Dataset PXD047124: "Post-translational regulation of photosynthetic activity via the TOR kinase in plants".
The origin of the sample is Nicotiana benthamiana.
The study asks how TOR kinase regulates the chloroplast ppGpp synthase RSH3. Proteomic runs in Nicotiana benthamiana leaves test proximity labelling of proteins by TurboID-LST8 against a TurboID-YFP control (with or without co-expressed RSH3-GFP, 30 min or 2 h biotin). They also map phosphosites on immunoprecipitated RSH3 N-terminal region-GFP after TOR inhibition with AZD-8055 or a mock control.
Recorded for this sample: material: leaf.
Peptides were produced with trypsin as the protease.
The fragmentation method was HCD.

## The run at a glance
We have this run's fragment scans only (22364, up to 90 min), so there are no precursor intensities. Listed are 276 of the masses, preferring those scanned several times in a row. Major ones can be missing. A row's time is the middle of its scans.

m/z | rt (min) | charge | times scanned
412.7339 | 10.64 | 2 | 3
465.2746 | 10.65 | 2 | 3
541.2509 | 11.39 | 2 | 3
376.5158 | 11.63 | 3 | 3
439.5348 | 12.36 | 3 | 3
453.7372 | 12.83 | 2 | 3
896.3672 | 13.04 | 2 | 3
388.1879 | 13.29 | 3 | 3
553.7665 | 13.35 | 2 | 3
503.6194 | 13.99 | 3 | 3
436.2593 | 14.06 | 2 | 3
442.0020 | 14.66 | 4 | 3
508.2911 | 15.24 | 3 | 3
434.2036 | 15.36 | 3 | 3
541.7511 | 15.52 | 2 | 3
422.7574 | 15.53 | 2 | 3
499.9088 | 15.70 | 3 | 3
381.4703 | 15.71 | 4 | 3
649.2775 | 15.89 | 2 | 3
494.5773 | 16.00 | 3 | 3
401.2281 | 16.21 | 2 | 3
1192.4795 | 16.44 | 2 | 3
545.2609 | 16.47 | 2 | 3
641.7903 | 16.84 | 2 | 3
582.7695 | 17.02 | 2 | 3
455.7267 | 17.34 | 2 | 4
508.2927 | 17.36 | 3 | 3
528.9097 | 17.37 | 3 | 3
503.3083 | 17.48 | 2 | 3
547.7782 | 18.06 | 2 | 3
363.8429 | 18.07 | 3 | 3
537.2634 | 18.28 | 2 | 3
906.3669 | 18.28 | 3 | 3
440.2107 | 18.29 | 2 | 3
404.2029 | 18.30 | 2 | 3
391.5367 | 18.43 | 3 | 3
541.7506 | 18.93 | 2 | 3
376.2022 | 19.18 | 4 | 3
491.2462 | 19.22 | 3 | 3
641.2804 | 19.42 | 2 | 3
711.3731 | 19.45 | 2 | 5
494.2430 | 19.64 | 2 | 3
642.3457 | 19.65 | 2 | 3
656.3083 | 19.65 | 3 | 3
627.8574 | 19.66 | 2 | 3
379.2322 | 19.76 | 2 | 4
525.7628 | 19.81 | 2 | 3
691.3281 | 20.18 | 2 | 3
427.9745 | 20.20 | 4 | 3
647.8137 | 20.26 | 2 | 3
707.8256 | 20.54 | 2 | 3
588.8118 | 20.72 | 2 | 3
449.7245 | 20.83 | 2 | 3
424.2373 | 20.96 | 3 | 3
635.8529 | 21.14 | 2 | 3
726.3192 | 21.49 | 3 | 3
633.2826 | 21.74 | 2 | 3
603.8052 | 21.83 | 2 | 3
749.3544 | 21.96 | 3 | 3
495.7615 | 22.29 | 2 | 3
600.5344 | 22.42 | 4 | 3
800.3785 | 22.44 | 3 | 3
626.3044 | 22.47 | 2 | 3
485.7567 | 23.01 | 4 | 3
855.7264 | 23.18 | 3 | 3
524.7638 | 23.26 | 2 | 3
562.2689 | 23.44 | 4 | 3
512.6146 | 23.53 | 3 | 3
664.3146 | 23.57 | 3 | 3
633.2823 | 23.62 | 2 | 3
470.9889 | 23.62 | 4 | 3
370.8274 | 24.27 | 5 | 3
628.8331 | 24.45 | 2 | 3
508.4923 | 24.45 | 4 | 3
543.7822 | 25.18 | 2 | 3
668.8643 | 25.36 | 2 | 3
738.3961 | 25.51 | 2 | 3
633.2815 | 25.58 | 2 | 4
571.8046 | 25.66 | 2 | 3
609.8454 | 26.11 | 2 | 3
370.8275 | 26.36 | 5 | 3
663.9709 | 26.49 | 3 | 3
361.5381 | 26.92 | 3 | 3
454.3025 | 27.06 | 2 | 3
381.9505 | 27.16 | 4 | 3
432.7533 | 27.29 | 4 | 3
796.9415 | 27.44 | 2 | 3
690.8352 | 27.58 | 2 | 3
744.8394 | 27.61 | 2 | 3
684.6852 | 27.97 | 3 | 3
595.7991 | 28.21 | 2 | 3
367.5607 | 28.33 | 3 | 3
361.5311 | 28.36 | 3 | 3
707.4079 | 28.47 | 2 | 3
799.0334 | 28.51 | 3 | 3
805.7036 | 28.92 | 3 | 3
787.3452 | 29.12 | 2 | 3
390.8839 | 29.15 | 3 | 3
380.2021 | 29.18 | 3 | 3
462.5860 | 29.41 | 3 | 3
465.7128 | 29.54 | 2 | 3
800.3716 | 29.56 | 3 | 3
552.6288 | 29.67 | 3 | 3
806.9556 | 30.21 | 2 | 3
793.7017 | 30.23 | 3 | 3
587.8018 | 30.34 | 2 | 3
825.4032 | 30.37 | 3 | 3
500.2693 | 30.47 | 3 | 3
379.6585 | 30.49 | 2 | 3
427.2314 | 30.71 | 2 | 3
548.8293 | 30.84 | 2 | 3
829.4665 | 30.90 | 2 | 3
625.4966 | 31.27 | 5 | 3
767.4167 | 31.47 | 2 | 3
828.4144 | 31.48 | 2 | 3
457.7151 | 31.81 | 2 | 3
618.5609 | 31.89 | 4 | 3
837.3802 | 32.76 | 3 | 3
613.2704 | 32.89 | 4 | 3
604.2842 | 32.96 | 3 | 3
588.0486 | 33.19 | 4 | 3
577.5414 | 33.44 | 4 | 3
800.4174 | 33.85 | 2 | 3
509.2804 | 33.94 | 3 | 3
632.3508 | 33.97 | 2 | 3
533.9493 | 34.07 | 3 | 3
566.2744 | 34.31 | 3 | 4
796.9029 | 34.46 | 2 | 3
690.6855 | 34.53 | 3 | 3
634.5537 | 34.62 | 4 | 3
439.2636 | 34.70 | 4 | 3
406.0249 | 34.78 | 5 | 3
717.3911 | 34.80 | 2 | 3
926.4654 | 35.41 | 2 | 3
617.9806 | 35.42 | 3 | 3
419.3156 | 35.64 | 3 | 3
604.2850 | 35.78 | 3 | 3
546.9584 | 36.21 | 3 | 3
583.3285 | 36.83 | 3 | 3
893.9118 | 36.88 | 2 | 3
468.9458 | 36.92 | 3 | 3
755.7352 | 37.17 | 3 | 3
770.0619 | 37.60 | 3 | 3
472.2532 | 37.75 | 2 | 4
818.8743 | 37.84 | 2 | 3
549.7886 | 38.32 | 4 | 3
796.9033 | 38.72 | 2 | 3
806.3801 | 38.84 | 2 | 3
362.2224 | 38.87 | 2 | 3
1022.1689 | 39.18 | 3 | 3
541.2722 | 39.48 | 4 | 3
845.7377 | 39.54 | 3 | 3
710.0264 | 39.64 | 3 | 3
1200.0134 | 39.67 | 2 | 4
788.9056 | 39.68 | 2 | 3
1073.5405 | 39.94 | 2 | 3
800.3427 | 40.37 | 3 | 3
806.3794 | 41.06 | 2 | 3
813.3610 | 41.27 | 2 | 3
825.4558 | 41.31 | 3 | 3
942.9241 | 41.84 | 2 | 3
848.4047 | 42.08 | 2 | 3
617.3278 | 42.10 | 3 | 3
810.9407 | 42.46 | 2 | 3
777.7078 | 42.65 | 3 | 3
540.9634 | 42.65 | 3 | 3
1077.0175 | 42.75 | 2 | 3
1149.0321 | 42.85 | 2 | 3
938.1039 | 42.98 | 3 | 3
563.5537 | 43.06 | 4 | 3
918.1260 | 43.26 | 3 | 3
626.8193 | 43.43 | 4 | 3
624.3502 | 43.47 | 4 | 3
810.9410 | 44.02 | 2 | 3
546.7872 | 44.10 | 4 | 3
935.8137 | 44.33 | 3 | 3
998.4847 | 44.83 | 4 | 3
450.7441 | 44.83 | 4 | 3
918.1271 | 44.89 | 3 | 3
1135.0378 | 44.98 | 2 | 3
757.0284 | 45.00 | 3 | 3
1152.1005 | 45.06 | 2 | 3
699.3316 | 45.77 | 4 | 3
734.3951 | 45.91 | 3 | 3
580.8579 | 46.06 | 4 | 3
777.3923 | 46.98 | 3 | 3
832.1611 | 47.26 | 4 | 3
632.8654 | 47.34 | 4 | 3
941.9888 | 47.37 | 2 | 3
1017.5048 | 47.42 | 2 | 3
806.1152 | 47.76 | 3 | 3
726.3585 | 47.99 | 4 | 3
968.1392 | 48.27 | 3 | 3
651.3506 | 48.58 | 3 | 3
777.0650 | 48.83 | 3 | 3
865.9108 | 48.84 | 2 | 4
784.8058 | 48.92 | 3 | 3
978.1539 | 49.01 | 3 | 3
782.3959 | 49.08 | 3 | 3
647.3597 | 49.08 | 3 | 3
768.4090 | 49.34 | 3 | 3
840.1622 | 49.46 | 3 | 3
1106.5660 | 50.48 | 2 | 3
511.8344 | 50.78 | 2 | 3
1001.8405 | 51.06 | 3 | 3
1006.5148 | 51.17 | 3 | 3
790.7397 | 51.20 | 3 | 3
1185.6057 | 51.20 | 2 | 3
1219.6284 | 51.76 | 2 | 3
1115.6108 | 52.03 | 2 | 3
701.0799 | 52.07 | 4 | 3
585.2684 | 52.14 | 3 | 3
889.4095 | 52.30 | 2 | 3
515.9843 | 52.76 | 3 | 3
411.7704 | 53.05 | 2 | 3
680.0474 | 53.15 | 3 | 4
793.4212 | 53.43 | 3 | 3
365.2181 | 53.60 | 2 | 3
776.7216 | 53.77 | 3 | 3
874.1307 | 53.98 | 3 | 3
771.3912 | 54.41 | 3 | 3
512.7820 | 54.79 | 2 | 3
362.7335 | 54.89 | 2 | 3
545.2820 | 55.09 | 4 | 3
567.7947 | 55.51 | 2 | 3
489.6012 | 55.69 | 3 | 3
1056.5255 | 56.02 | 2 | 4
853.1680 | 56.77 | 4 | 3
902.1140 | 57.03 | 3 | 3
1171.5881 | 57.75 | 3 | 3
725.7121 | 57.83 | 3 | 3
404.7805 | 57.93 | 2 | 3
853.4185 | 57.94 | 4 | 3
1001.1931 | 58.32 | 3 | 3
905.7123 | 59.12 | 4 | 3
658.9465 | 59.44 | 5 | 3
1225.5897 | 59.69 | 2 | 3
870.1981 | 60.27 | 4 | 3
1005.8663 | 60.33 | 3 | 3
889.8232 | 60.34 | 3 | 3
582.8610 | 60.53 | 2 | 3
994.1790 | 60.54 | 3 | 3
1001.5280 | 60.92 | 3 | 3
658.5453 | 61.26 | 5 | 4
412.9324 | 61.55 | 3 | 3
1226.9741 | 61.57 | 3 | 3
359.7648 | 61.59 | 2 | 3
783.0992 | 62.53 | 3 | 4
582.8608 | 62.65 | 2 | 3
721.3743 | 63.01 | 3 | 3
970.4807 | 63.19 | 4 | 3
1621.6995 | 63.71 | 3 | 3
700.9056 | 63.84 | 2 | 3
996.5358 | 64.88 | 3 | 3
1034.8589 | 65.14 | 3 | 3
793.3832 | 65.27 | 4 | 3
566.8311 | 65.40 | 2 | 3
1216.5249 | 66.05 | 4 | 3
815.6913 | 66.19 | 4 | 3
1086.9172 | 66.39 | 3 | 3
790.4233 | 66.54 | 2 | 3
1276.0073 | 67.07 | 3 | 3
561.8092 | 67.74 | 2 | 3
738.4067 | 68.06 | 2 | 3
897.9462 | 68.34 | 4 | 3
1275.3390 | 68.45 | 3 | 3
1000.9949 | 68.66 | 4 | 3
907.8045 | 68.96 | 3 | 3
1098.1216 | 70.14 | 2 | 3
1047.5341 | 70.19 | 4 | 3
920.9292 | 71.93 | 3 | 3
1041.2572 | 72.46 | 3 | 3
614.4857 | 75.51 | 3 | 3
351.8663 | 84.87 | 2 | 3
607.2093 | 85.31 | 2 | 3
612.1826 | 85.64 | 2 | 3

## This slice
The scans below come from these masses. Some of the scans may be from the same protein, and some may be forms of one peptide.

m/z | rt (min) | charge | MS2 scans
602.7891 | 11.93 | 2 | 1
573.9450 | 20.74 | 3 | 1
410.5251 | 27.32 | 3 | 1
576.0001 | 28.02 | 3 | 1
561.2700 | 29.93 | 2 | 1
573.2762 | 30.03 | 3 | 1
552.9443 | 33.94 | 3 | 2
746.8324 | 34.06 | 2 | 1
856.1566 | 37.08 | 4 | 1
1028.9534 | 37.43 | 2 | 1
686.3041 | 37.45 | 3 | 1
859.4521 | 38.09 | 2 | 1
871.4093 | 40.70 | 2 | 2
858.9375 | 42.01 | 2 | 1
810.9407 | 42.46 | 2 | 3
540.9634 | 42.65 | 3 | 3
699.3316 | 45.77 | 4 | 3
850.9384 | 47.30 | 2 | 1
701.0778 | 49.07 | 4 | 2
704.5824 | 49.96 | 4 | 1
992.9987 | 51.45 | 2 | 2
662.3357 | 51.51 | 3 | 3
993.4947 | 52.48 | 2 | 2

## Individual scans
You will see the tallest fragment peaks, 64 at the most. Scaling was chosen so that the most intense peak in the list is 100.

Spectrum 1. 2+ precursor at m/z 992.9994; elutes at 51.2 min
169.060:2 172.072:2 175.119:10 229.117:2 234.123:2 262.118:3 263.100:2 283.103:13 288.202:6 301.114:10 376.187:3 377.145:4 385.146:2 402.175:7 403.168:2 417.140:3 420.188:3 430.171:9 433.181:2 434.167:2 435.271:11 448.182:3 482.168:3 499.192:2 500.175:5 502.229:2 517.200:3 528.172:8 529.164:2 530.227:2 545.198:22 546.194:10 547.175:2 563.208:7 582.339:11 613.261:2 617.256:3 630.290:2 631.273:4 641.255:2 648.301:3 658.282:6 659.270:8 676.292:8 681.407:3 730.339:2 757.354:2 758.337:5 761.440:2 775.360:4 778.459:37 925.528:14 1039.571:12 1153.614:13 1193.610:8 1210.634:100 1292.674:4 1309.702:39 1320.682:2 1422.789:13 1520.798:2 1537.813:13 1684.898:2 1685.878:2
Fragment ions:
175.119  y1
288.202  y2
435.271  y3
582.339  y4
681.407  y5
778.459  y6
925.528  y7
1039.571  y8
1153.614  y9
1210.634  y10
1309.702  y11
1422.789  y12
1537.813  y13
301.114  b3
448.182  b4
563.208  b5
676.292  b6
775.360  b7
761.440  y6-NH3
1193.610  y10-NH3
1292.674  y11-NH3
1520.798  y13-NH3
169.060  b2-H2O
283.103  b3-H2O
430.171  b4-H2O
545.198  b5-H2O
658.282  b6-H2O
659.270  b6-NH3
757.354  b7-H2O
758.337  b7-NH3
420.188  a4
648.301  a6
172.072  internal GN
229.117  internal DL
234.123  internal NF-CO
262.118  internal NF
263.100  internal FD
376.187  internal FDL
377.145  internal NFD
433.181  internal GNNF
434.167  internal GNFD
Peptide call: EGNFDLVGNNFPVFFIR
Estimated probability: 99%
Source protein: Catalase (cat1, L0SS91, Nicotiana tabacum)

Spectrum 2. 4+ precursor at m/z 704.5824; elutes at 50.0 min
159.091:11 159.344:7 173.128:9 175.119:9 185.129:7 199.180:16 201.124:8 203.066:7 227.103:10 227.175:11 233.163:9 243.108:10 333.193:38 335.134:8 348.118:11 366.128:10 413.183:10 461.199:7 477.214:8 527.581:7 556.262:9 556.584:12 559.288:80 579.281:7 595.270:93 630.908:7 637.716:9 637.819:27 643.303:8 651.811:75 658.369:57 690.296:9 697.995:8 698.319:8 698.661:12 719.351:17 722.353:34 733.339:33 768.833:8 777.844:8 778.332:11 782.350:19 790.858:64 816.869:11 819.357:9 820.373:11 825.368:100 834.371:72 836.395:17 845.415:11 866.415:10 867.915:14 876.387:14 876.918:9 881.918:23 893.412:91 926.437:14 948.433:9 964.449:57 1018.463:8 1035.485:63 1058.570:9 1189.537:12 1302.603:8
Fragment ions:
333.193  y2
559.288  y4
722.353  y5
836.395  y6
893.412  y7
964.449  y8
1035.485  y9
845.415  b9
1189.537  b12
595.270  b12²⁺
1302.603  b13
651.811  b13²⁺
733.339  b14²⁺
790.858  b15²⁺
527.581  b15³⁺
834.371  b16²⁺
556.584  b16³⁺
926.437  b18²⁺
698.661  b21³⁺
819.357  y6-NH3
876.387  y7-NH3
1018.463  y9-NH3
643.303  b13-NH3²⁺
782.350  b15-NH3²⁺
825.368  b16-H2O²⁺
881.918  b17-H2O²⁺
173.128  internal SI-CO
185.129  internal IA
201.124  internal SI
203.066  internal DS
227.103  internal PE
243.108  internal GAN
335.134  internal GNY
348.118  internal YDS-H2O
366.128  internal YDS
413.183  internal PEW
159.091  immonium W
Peptide call: IGGANHSHATQDLYDSIAAGNYPEWK
Estimated probability: 99%
Source protein: Catalase (cat1, L0SS91, Nicotiana tabacum)

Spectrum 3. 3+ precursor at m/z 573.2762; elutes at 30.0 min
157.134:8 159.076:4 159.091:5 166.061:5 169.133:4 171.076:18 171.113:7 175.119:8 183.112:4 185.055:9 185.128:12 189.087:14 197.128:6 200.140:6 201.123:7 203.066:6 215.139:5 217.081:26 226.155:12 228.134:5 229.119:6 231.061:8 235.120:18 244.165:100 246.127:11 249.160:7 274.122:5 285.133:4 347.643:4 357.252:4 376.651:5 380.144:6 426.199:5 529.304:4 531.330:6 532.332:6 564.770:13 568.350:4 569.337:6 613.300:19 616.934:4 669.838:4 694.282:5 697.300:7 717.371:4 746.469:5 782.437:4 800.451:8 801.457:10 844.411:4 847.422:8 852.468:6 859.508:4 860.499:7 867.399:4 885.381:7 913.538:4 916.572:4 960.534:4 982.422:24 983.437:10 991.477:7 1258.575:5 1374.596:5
Fragment ions:
244.165  y2
529.304  y5
844.411  y8
991.477  y9
564.770  y10²⁺
613.300  y11²⁺
669.838  y12²⁺
217.081  b2
380.144  b3
226.155  y2-H2O
189.087  a2
697.300  internal PHFEAD
Peptide call: TDYLPHFEADAVDPK
Estimated probability: 99%
Source protein: Chloroplast stem-loop binding protein of 41 kDa b, chloroplastic (LOC107782473, A0A1S3Z334, Nicotiana tabacum)

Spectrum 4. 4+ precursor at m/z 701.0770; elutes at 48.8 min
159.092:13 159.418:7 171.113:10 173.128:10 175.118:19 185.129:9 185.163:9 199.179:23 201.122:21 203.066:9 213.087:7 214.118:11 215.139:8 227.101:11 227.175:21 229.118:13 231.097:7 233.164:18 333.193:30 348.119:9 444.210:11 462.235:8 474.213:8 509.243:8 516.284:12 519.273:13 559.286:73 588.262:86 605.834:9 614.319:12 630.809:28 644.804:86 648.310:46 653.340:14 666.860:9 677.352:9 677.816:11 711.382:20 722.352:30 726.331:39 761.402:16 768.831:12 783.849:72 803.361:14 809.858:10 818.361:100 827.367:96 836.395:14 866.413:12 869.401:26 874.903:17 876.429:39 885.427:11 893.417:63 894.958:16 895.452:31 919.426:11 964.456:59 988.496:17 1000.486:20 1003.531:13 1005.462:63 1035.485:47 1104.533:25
Fragment ions:
333.193  y2
462.235  y3
559.286  y4
722.352  y5
836.395  y6
893.417  y7
964.456  y8
1035.485  y9
214.118  b3
588.262  b12²⁺
644.804  b13²⁺
726.331  b14²⁺
783.849  b15²⁺
827.367  b16²⁺
919.426  b18²⁺
474.213  y8-NH3²⁺
509.243  y9-H2O²⁺
818.361  b16-H2O²⁺
874.903  b17-H2O²⁺
173.128  internal SI-CO
185.129  internal IA
201.122  internal SI
203.066  internal DS
227.101  internal PE
229.118  internal DL
159.092  immonium W
Peptide call: VGGANHSHATQDLYDSIAAGNYPEWK
Estimated probability: 99%
Source protein: a variant or close relative of Catalase (cat1, L0SS91, Nicotiana tabacum)

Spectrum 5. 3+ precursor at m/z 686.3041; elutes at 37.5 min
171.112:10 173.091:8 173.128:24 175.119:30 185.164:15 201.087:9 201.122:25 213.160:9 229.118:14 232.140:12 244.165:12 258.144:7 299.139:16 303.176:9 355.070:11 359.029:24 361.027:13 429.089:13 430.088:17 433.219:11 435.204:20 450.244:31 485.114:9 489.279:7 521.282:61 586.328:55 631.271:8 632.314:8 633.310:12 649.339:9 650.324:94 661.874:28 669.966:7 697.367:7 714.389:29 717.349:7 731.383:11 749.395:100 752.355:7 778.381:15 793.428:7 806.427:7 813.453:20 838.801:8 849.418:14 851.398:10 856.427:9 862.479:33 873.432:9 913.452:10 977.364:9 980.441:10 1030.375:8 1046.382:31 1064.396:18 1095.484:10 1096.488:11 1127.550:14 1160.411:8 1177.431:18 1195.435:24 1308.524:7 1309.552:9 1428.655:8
Fragment ions:
175.119  y1
232.140  y2
303.176  y3
450.244  y4
521.282  y5
650.324  y6
749.395  y7
862.479  y8
631.271  b7
977.364  b10
1064.396  b11
1195.435  b12
1308.524  b13
433.219  y4-NH3
632.314  y6-H2O
731.383  y7-H2O
1046.382  b11-H2O
1177.431  b12-H2O
173.091  internal EA-CO
185.164  internal IV-CO
201.087  internal EA
201.122  internal VE-CO
213.160  internal IV
229.118  internal VE
Peptide call: VGDASNSC[+57.0215]EGSMIVEAFAGR
Estimated probability: 99%
Source protein: BIIDXI-like protein At5g11420 (LOC107769471, A0A1S3XWU4, Nicotiana tabacum)

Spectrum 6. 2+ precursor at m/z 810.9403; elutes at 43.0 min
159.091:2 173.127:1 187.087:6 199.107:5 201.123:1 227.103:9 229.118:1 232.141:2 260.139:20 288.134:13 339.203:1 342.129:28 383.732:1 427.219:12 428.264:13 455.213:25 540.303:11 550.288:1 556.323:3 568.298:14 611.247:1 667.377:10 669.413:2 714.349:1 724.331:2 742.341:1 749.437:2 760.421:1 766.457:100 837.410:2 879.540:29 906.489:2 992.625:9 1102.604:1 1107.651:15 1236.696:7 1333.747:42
Fragment ions:
232.141  y2
428.264  y4
556.323  y5
766.457  y7
383.732  y7²⁺
879.540  y8
992.625  y9
1107.651  y10
1236.696  y11
1333.747  y12
667.377  y12²⁺
760.421  y13²⁺
288.134  b2
742.341  b6
749.437  y7-NH3
611.247  b5-H2O
724.331  b6-H2O
837.410  b7-H2O
260.139  a2
714.349  a6
199.107  internal PE-CO
201.123  internal DI-CO
227.103  internal PE
229.118  internal DI
339.203  internal PLQ
342.129  internal PED
455.213  internal PEDI
568.298  internal PEDIL
159.091  immonium W
Peptide call: TWPEDILPLQPVGR
Estimated probability: 99%
Source protein: Catalase (cat1, L0SS91, Nicotiana tabacum)

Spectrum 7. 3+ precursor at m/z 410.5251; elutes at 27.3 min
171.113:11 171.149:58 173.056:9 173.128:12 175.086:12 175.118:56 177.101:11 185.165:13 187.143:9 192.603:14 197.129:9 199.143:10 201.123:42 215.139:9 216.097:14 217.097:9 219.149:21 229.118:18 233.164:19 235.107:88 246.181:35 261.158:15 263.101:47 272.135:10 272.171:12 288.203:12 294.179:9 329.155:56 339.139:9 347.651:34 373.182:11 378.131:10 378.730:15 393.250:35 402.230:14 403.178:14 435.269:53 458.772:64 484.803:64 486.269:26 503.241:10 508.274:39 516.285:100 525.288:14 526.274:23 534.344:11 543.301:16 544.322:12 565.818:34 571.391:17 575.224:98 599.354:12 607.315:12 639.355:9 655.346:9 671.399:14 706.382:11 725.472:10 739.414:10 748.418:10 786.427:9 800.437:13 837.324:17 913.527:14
Fragment ions:
246.181  y2
393.250  y3
197.129  y3²⁺
508.274  y4
655.346  y5
173.056  b2
329.155  b3
575.224  b5
837.324  b7
378.131  internal DFD
403.178  internal DRM
Peptide call: GDRMDFDFVK
Estimated probability: 99%
Source protein: Chloroplast stem-loop binding protein of 41 kDa b, chloroplastic (LOC107782473, A0A1S3Z334, Nicotiana tabacum)

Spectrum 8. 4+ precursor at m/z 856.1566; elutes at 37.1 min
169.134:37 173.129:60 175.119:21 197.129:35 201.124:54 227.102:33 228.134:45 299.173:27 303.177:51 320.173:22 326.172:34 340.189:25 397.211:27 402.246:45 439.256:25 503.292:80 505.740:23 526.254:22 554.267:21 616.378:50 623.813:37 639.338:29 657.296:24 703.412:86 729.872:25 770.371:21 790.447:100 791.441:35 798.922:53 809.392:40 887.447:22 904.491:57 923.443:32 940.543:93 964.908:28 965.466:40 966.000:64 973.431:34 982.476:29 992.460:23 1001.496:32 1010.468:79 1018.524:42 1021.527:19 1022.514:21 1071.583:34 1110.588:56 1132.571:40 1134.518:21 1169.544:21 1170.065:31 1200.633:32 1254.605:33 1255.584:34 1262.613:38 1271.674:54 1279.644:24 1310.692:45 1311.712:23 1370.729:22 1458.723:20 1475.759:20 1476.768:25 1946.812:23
Fragment ions:
175.119  y1
303.177  y3
402.246  y4
503.292  y5
616.378  y6
703.412  y7
790.447  y8
904.491  y9
1018.524  y10
1132.571  y11
1279.644  y12
1475.759  y14
320.173  b2
809.392  b7
923.443  b8
1010.468  b9
505.740  b9²⁺
554.267  b10²⁺
1254.605  b11
973.431  b18²⁺
887.447  y9-NH3
1001.496  y10-NH3
1262.613  y12-NH3
1458.723  y14-NH3
729.872  y14-NH3²⁺
992.460  b9-H2O
964.908  b18-NH3²⁺
982.476  a9
169.134  internal PV-CO
173.129  internal SL-CO
197.129  internal PV
201.124  internal SL
228.134  internal VGA
1476.768  y14 isotope
Peptide call: YRPSSAFNSPFC[+57.0215]TTNSGAPVFNNNSSLTVGAR picked at isotope +1
Estimated probability: 98%
Source protein: Catalase (cat1, L0SS91, Nicotiana tabacum)

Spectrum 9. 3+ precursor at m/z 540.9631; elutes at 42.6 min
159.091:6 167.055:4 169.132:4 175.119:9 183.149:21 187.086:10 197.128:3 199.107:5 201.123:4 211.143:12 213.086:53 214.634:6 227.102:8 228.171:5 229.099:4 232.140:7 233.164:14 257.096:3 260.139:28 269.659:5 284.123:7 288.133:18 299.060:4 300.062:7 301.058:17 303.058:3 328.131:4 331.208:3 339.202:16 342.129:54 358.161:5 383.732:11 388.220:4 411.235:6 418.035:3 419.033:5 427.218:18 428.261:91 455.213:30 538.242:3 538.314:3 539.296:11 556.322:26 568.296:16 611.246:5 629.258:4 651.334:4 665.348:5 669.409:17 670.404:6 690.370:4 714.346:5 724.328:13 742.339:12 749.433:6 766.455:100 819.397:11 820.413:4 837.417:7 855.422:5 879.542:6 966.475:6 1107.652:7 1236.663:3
Same neutral mass as scan 6, in a different charge state and at about the same time. Shared peaks include scan 6's b6, y2, y4, y5, y7, y7²⁺, y8 and y10.
Fragment ions:
175.119  y1
232.140  y2
331.208  y3
428.261  y4
214.634  y4²⁺
556.322  y5
669.409  y6
766.455  y7
383.732  y7²⁺
879.542  y8
1107.652  y10
288.133  b2
629.258  b5
742.339  b6
855.422  b7
411.235  y4-NH3
539.296  y5-NH3
749.433  y7-NH3
611.246  b5-H2O
724.328  b6-H2O
837.417  b7-H2O
260.139  a2
714.346  a6
169.132  internal PV-CO
183.149  internal LP-CO
197.128  internal PV
199.107  internal PE-CO
211.143  internal LP
227.102  internal PE
339.202  internal PLQ
342.129  internal PED
358.161  internal EDI
455.213  internal PEDI
568.296  internal PEDIL
665.348  internal PEDILP
159.091  immonium W
Peptide call: TWPEDILPLQPVGR
Estimated probability: 99%
Source protein: Catalase (cat1, L0SS91, Nicotiana tabacum)

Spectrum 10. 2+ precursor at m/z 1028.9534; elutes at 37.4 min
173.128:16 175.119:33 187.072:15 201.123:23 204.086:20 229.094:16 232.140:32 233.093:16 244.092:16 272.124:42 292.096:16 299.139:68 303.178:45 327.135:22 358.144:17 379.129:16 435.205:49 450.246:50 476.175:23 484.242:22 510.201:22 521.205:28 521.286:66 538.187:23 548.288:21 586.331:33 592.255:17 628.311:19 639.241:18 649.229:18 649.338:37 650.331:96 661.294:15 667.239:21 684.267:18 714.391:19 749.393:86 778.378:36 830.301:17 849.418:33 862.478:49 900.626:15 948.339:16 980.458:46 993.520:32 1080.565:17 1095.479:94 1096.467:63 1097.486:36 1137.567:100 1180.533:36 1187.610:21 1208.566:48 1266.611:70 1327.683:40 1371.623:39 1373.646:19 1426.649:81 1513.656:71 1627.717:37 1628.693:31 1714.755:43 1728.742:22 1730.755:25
Same neutral mass as scan 5, in a different charge state and at about the same time. Recurring here: scan 5's y1, y2, y3, y4, y5, y6, y7 and y8.
Fragment ions:
175.119  y1
232.140  y2
303.178  y3
450.246  y4
521.286  y5
650.331  y6
749.393  y7
862.478  y8
993.520  y9
1080.565  y10
1137.567  y11
1266.611  y12
1426.649  y13
1513.656  y14
1627.717  y15
1714.755  y16
272.124  b3
187.072  internal DA
244.092  internal GDA
Peptide call: VGDASNSC[+57.0215]EGSMIVEAFAGR
Estimated probability: 99%
Source protein: BIIDXI-like protein At5g11420 (LOC107769471, A0A1S3XWU4, Nicotiana tabacum)

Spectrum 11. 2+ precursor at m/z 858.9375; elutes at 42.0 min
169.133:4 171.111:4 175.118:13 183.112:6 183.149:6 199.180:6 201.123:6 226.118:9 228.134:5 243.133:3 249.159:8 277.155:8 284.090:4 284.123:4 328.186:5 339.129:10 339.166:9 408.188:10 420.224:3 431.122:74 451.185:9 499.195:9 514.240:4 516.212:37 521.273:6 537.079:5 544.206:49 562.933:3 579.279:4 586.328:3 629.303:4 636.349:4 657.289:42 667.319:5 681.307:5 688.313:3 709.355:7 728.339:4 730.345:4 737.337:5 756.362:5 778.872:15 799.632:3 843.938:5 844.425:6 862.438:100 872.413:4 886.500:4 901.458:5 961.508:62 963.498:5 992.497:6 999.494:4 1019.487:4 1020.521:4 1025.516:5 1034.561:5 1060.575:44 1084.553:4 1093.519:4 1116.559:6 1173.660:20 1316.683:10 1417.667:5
Fragment ions:
175.118  y1
636.349  y6
862.438  y8
961.508  y9
1060.575  y10
1173.660  y11
284.090  b3
431.122  b4
544.206  b5
657.289  b6
756.362  b7
844.425  y8-H2O
516.212  a5
171.111  internal AV
284.123  internal PEG
Peptide call: [-17.0265]-QGDM[+15.9949]LLVVPEGYAAVR
Estimated probability: 99%
Source protein: BIIDXI-like protein At5g11420 (LOC107769471, A0A1S3XWU4, Nicotiana tabacum)

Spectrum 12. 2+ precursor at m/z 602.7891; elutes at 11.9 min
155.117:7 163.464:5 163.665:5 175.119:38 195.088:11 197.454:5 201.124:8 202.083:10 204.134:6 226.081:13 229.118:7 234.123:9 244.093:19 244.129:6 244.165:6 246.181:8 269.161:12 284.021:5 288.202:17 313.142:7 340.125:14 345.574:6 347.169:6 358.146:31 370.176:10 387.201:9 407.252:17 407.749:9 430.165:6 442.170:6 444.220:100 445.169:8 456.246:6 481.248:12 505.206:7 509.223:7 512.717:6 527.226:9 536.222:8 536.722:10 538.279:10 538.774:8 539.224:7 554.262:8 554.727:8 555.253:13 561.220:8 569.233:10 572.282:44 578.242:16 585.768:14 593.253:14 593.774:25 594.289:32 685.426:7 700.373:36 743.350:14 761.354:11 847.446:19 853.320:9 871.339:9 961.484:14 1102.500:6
Fragment ions:
175.119  y1
347.169  y3
444.220  y4
572.282  y5
700.373  y6
847.446  y7
961.484  y8
481.248  y8²⁺
244.093  b2
505.206  b4
761.354  b6
554.262  y5-H2O
555.253  y5-NH3
226.081  b2-H2O
340.125  b3-H2O
743.350  b6-H2O
Peptide call: ENNFKQPGDR
Estimated probability: 99%
Source protein: Catalase (cat1, L0SS91, Nicotiana tabacum)

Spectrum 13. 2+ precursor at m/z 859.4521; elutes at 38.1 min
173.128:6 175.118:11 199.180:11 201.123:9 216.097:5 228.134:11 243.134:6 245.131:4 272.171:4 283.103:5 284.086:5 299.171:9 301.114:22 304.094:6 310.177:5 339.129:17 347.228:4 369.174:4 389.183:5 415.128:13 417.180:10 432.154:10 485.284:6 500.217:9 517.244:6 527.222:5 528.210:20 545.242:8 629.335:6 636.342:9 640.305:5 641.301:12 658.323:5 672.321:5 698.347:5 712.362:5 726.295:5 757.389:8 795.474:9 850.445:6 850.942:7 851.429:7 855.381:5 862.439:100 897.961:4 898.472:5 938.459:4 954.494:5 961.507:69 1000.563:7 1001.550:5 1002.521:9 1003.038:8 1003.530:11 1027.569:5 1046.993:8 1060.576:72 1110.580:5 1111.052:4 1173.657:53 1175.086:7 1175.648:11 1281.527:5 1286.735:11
Compared with scan 11, this peptide measures about 1.03 Da heavier. Recurring here: that scan's y1, y6, y8, y9, y10 and y11. Moved by the same mass: that scan's b4 to 432.154, b5 to 545.242, b6 to 658.323, b7 to 757.389.
Fragment ions:
175.118  y1
636.342  y6
862.439  y8
961.507  y9
1060.576  y10
1173.657  y11
1286.735  y12
301.114  b3
432.154  b4
545.242  b5
658.323  b6
757.389  b7
283.103  b3-H2O
284.086  b3-NH3
415.128  b4-NH3
527.222  b5-H2O
528.210  b5-NH3
640.305  b6-H2O
641.301  b6-NH3
517.244  a5
850.445  prec-H2O²⁺
850.942  prec-NH3²⁺
245.131  internal ML
304.094  internal GDM
417.180  internal GDML
Peptide call: QGDMLLVVPEGYAAVR
Estimated probability: 99%
Source protein: BIIDXI-like protein At5g11420 (LOC107769471, A0A1S3XWU4, Nicotiana tabacum)

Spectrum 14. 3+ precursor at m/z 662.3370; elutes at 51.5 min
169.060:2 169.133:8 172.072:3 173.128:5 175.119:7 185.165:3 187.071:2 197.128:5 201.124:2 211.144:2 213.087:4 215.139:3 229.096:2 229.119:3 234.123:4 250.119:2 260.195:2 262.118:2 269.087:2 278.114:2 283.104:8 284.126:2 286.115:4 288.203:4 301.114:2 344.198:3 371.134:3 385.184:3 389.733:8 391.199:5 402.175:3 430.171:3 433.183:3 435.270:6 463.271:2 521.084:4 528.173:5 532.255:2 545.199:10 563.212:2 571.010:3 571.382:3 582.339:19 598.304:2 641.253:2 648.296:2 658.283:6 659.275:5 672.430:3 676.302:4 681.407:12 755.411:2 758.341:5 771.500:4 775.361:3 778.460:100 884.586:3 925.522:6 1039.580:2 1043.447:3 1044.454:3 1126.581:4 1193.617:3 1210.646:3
The same neutral mass as scan 1, at another charge and at about the same time. The peaks in common include that scan's y2, y3, y4, y5, y6, y7, y8 and y10.
Fragment ions:
175.119  y1
288.203  y2
435.270  y3
582.339  y4
681.407  y5
778.460  y6
389.733  y6²⁺
925.522  y7
463.271  y7²⁺
1039.580  y8
1210.646  y10
187.071  b2
301.114  b3
563.212  b5
775.361  b7
1193.617  y10-NH3
169.060  b2-H2O
283.104  b3-H2O
430.171  b4-H2O
545.199  b5-H2O
658.283  b6-H2O
758.341  b7-NH3
1043.447  b10-NH3
169.133  internal PV-CO
172.072  internal GN
197.128  internal PV
201.124  internal DL-CO
229.119  internal DL
234.123  internal NF-CO
262.118  internal NF
286.115  internal GNN
344.198  internal FPV
385.184  internal VGNN
433.183  internal GNNF
1044.454  b10-NH3 isotope
Peptide call: EGNFDLVGNNFPVFFIR
Estimated probability: 99%
Source protein: Catalase (cat1, L0SS91, Nicotiana tabacum)

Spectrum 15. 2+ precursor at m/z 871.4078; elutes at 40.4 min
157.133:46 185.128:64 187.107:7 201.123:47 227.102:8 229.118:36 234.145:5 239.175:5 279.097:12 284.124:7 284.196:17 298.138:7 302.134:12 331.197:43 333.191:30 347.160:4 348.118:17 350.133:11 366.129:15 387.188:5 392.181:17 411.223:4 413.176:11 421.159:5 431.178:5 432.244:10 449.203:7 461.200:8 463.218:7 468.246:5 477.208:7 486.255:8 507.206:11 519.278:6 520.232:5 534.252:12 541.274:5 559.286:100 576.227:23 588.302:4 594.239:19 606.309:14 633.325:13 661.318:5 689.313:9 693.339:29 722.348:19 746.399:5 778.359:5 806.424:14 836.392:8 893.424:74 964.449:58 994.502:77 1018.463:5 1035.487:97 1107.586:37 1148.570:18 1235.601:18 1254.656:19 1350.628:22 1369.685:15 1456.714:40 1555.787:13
Against scan 4, this peptide measures about 1059.48 Da lighter. Shared peaks include scan 4's y2, y4, y5, y6, y8 and y9.
Fragment ions:
333.191  y2
559.286  y4
722.348  y5
836.392  y6
964.449  y8
1035.487  y9
1148.570  y10
1235.601  y11
1350.628  y12
229.118  b2
392.181  b3
507.206  b4
594.239  b5
778.359  b7
541.274  y4-H2O
1018.463  y9-NH3
576.227  b5-H2O
689.313  b6-H2O
201.123  a2
227.102  internal PE
279.097  internal YD
348.118  internal YDS-H2O
366.129  internal YDS
387.188  internal DSIA
Peptide call: DLYDSIAAGNYPEWK
Estimated probability: 99%
Source protein: Catalase (cat1, L0SS91, Nicotiana tabacum)
Probably co-isolated: AIVSDFITSLSSSTPSK (2+), giving b2 185.128, y2 234.145, b3 284.196, y3 331.197, y4 432.244, b5 486.255, y5 519.278, y6 606.309, b6 633.325, y7 693.339, y8 806.424, y10 994.502, y11 1107.586, y12 1254.656, y13 1369.685, y14 1456.714, y15 1555.787

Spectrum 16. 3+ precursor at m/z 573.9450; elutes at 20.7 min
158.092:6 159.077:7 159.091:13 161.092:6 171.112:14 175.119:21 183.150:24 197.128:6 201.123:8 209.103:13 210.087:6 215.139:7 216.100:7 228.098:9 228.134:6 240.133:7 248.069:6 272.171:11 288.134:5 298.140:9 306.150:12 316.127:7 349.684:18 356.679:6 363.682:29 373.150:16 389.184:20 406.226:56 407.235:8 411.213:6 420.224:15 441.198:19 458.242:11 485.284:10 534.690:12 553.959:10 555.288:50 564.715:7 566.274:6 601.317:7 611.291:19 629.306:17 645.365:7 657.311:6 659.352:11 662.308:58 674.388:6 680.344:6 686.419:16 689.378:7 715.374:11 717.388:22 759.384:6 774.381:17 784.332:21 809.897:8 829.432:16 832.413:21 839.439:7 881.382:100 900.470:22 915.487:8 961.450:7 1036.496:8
Fragment ions:
784.332  y7
881.382  y8
441.198  y8²⁺
209.103  b2
629.306  b5
363.682  b6²⁺
839.439  b7
420.224  b7²⁺
611.291  b5-H2O
306.150  b5-H2O²⁺
411.213  b7-H2O²⁺
Peptide call: HAEKYPIPSTMC[+57.0215]TGK
Estimated probability: 90%
Source protein: Catalase (cat1, L0SS91, Nicotiana tabacum)

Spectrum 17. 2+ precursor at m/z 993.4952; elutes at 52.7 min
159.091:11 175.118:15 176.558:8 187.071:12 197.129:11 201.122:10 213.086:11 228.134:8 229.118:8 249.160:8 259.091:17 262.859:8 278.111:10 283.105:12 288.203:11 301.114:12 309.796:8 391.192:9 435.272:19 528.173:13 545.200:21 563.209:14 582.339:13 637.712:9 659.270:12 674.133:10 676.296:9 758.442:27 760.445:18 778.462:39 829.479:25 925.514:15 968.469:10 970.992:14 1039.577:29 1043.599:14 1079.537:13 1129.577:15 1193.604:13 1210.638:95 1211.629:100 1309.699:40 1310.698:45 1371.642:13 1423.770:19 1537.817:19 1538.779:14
Fragment ions:
175.118  y1
288.203  y2
435.272  y3
582.339  y4
778.462  y6
1039.577  y8
1210.638  y10
1309.699  y11
1537.817  y13
187.071  b2
301.114  b3
563.209  b5
676.296  b6
1193.604  y10-NH3
283.105  b3-H2O
545.200  b5-H2O
659.270  b6-NH3
197.129  internal PV
201.122  internal DL-CO
229.118  internal DL
1310.698  y11 isotope
Peptide call: EGNFDLVGNNFPVFFIR picked at isotope +1
Estimated probability: 40%
Competing matches: EGNFDLVGN[+0.9840]NFPVFFIR (confidence 40%)
A deamidated peptide is hard to tell from a heavier isotope of the unmodified one.
Source protein: Catalase (cat1, L0SS91, Nicotiana tabacum), if the peptide is right

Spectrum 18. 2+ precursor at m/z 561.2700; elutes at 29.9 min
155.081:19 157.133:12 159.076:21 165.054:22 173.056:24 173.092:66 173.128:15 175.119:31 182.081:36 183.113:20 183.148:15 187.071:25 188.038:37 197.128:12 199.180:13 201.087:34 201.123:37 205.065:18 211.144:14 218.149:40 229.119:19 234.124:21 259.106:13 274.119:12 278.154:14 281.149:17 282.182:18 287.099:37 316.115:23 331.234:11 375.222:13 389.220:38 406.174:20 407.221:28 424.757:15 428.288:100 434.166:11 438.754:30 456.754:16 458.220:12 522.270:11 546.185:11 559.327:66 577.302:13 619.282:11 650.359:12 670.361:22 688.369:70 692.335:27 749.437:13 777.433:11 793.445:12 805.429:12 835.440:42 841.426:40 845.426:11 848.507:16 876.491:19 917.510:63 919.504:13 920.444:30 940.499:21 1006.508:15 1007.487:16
Fragment ions:
218.149  y2
331.234  y3
428.288  y4
559.327  y5
688.369  y6
835.440  y7
1006.508  y9
173.056  b2
287.099  b3
434.166  b4
201.123  y2-NH3
670.361  y6-H2O
546.185  b5-NH3
259.106  a3
406.174  a4
282.182  internal PLA
Peptide call: N[+0.9840]GNFEMPLAK
Estimated probability: 90%
Competing matches: NGN[+0.9840]FEMPLAK (confidence 5%)
The peaks do not settle the modification site.
Source protein: BIIDXI-like protein At5g11420 (LOC107769471, A0A1S3XWU4, Nicotiana tabacum)

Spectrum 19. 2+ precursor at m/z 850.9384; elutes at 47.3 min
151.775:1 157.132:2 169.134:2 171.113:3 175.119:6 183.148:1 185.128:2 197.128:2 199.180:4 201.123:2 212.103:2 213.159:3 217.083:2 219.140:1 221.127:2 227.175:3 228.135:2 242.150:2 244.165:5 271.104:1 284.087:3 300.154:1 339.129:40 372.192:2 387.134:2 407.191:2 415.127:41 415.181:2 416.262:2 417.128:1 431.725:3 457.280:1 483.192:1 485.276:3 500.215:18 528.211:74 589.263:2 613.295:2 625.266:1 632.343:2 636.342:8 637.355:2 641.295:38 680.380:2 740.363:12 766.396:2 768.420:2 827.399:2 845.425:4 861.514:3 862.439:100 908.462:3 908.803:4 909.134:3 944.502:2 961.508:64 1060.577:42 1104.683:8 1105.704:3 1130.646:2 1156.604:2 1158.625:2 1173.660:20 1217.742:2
Compared with scan 11, this peptide measures about 16.00 Da lighter. Recurring here: that scan's b3, y1, y6, y8, y9, y10 and y11. Moved by the same mass: scan 11's b4 to 415.127, b5 to 528.211, b6 to 641.295, b7 to 740.363.
Fragment ions:
175.119  y1
416.262  y4
636.342  y6
862.439  y8
431.725  y8²⁺
961.508  y9
1060.577  y10
1173.660  y11
284.087  b3
415.127  b4
528.211  b5
641.295  b6
740.363  b7
387.134  a4
500.215  a5
169.134  internal VP-CO
171.113  internal AV
197.128  internal VP
199.180  internal LL-CO
213.159  internal LV
227.175  internal LL
242.150  internal AAV
457.280  internal MLLV
589.263  internal PEGYAA
Peptide call: [-17.0265]-QGDMLLVVPEGYAAVR
Estimated probability: 99%
Source protein: BIIDXI-like protein At5g11420 (LOC107769471, A0A1S3XWU4, Nicotiana tabacum)

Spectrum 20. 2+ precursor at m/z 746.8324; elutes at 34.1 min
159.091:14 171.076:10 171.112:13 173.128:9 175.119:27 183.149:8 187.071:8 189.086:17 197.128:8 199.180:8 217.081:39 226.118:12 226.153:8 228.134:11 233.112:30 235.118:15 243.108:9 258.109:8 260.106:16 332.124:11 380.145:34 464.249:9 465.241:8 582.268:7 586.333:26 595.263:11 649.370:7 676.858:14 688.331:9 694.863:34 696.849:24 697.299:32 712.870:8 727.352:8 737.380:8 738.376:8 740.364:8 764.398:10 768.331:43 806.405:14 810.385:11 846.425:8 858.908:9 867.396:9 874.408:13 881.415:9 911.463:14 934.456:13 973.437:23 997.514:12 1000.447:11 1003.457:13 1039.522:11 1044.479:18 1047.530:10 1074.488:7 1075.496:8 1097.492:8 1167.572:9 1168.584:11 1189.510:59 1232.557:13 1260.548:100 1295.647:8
Fragment ions:
233.112  y2
1000.447  y9
217.081  b2
380.145  b3
727.352  b6
874.408  b7
1003.457  b8
1074.488  b9
1189.510  b10
595.263  b10²⁺
1260.548  b11
189.086  a2
1232.557  a11
258.109  internal ADA
582.268  internal PHFEA
1075.496  b9 isotope
Peptide call: TDYLPHFEADAVD
Estimated probability: 99%
Source protein: Chloroplast stem-loop binding protein of 41 kDa b, chloroplastic (LOC107782473, A0A1S3Z334, Nicotiana tabacum)

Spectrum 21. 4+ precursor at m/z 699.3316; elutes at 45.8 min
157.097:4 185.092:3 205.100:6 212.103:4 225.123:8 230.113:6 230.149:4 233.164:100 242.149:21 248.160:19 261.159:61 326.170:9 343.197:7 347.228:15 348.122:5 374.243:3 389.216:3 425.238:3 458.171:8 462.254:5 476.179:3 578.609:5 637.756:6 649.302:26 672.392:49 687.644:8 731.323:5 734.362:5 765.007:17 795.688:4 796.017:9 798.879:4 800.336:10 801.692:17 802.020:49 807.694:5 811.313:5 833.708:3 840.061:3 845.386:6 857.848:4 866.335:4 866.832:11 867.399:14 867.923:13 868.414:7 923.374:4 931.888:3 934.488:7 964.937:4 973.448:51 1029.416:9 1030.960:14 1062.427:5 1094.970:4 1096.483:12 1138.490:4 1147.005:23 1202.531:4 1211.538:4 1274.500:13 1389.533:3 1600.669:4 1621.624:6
Fragment ions:
248.160  y2
347.228  y3
462.254  y4
672.392  y6
934.488  y8
734.362  y12²⁺
798.879  y13²⁺
578.609  y14³⁺
973.448  y16²⁺
649.302  y16³⁺
1030.960  y17²⁺
687.644  y17³⁺
1096.483  y18²⁺
731.323  y18³⁺
1147.005  y19²⁺
765.007  y19³⁺
807.694  y20³⁺
845.386  y21³⁺
261.159  b2
374.243  b3
230.149  y2-H2O
964.937  y16-NH3²⁺
1138.490  y19-NH3²⁺
1202.531  y20-NH3²⁺
233.164  a2
212.103  internal QT-H2O
230.113  internal QT
242.149  internal IQ
326.170  internal DPL
343.197  internal IQT
348.122  internal TMD
389.216  internal FIQ
425.238  internal PLDV
476.179  internal QTMD
Peptide call: LFIQTMDPDHEDRFDFDPLDVTK
Estimated probability: 99%
Source protein: Catalase (cat1, L0SS91, Nicotiana tabacum)

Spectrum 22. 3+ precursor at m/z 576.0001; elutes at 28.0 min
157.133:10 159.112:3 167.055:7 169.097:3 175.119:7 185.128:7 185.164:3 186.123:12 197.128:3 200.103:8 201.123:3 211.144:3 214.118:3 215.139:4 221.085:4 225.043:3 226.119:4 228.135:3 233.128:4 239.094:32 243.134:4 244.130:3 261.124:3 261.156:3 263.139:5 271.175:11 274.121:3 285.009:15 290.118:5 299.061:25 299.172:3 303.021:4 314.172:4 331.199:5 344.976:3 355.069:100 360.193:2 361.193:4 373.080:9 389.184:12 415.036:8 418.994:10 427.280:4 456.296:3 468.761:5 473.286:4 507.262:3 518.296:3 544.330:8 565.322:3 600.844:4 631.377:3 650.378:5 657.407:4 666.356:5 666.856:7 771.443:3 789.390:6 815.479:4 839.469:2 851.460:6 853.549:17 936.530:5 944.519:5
Fragment ions:
175.119  y1
473.286  y4
544.330  y5
657.407  y6
815.479  y8
944.519  y9
565.322  y11²⁺
600.844  y12²⁺
650.378  y13²⁺
771.443  y15²⁺
185.128  b2
314.172  b3
157.133  a2
Peptide call: AIELVAGKESAIAQVAR
Estimated probability: 90%
Source protein: BIIDXI-like protein At5g11420 (LOC107769471, A0A1S3XWU4, Nicotiana tabacum)

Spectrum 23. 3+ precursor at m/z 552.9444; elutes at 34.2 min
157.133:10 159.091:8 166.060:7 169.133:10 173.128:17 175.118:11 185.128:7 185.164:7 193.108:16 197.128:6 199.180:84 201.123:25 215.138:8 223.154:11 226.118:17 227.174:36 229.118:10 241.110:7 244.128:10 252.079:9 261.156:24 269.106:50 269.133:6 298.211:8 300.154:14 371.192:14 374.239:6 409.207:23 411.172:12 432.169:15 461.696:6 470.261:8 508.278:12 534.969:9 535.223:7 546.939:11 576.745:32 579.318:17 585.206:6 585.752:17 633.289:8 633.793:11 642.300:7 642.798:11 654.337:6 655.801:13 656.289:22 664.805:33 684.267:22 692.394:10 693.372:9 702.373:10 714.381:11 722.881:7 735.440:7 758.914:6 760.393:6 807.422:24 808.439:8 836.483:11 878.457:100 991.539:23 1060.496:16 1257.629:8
Fragment ions:
261.156  y2
374.239  y3
735.440  y6
836.483  y7
760.393  y14²⁺
269.106  b2
585.206  b6
684.267  b7
411.172  b8²⁺
461.696  b9²⁺
535.223  b10²⁺
585.752  b11²⁺
642.300  b12²⁺
244.128  y2-NH3
576.745  b11-H2O²⁺
633.289  b12-H2O²⁺
241.110  a2
546.939  prec-H2O³⁺
633.793  b12-H2O²⁺ isotope
Peptide call: HMDGSGVHTFTLINK
Estimated probability: 99%
Source protein: Catalase (cat1, L0SS91, Nicotiana tabacum)

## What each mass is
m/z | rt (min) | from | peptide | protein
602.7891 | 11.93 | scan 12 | ENNFKQPGDR | cat1
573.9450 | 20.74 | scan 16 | HAEKYPIPSTMC[+57.0215]TGK | cat1
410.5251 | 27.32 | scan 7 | GDRMDFDFVK | Chloroplast stem-loop binding protein of 41 kDa b, chloroplastic (A0A1S3Z334)
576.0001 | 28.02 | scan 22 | AIELVAGKESAIAQVAR | BIIDXI-like protein At5g11420 (A0A1S3XWU4)
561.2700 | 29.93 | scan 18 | N[+0.9840]GNFEMPLAK (site uncertain) | BIIDXI-like protein At5g11420 (A0A1S3XWU4)
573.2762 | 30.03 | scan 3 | TDYLPHFEADAVDPK | Chloroplast stem-loop binding protein of 41 kDa b, chloroplastic (A0A1S3Z334)
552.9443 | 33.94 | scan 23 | HMDGSGVHTFTLINK | cat1
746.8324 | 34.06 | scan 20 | TDYLPHFEADAVD | Chloroplast stem-loop binding protein of 41 kDa b, chloroplastic (A0A1S3Z334)
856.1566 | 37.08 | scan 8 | YRPSSAFNSPFC[+57.0215]TTNSGAPVFNNNSSLTVGAR picked at isotope +1 | cat1
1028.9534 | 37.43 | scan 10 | VGDASNSC[+57.0215]EGSMIVEAFAGR | BIIDXI-like protein At5g11420 (A0A1S3XWU4)
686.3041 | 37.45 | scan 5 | VGDASNSC[+57.0215]EGSMIVEAFAGR | BIIDXI-like protein At5g11420 (A0A1S3XWU4)
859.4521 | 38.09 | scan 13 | QGDMLLVVPEGYAAVR | BIIDXI-like protein At5g11420 (A0A1S3XWU4)
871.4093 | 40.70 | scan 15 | DLYDSIAAGNYPEWK | cat1
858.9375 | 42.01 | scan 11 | [-17.0265]-QGDM[+15.9949]LLVVPEGYAAVR | BIIDXI-like protein At5g11420 (A0A1S3XWU4)
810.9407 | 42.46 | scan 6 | TWPEDILPLQPVGR | cat1
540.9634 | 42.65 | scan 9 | TWPEDILPLQPVGR | cat1
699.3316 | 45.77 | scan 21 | LFIQTMDPDHEDRFDFDPLDVTK | cat1
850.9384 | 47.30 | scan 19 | [-17.0265]-QGDMLLVVPEGYAAVR | BIIDXI-like protein At5g11420 (A0A1S3XWU4)
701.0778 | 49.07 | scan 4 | VGGANHSHATQDLYDSIAAGNYPEWK | a variant or close relative of cat1
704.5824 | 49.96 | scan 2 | IGGANHSHATQDLYDSIAAGNYPEWK | cat1
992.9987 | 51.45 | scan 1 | EGNFDLVGNNFPVFFIR | cat1
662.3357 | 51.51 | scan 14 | EGNFDLVGNNFPVFFIR | cat1
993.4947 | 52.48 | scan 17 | EGNFDLVGNNFPVFFIR picked at isotope +1 (only a guess) | cat1, if the peptide is right

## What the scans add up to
- Scans 1, 2, 4, 6, 8, 9, 12, 14, 15, 16, 21 and 23: 10 peptides of Catalase (cat1, L0SS91, Nicotiana tabacum) or of its close relatives. Scan 17 may belong here too.
- Scans 3, 7 and 20: 3 peptides of Chloroplast stem-loop binding protein of 41 kDa b, chloroplastic (LOC107782473, A0A1S3Z334, Nicotiana tabacum). These scans cover residues 114-123 and 170-184 of its 374 residues.
- Scans 5, 10, 11, 13, 18, 19 and 22: 4 peptides of BIIDXI-like protein At5g11420 (LOC107769471, A0A1S3XWU4, Nicotiana tabacum). These scans cover residues 33-42, 74-89, 257-273 and 286-305 of its 373 residues.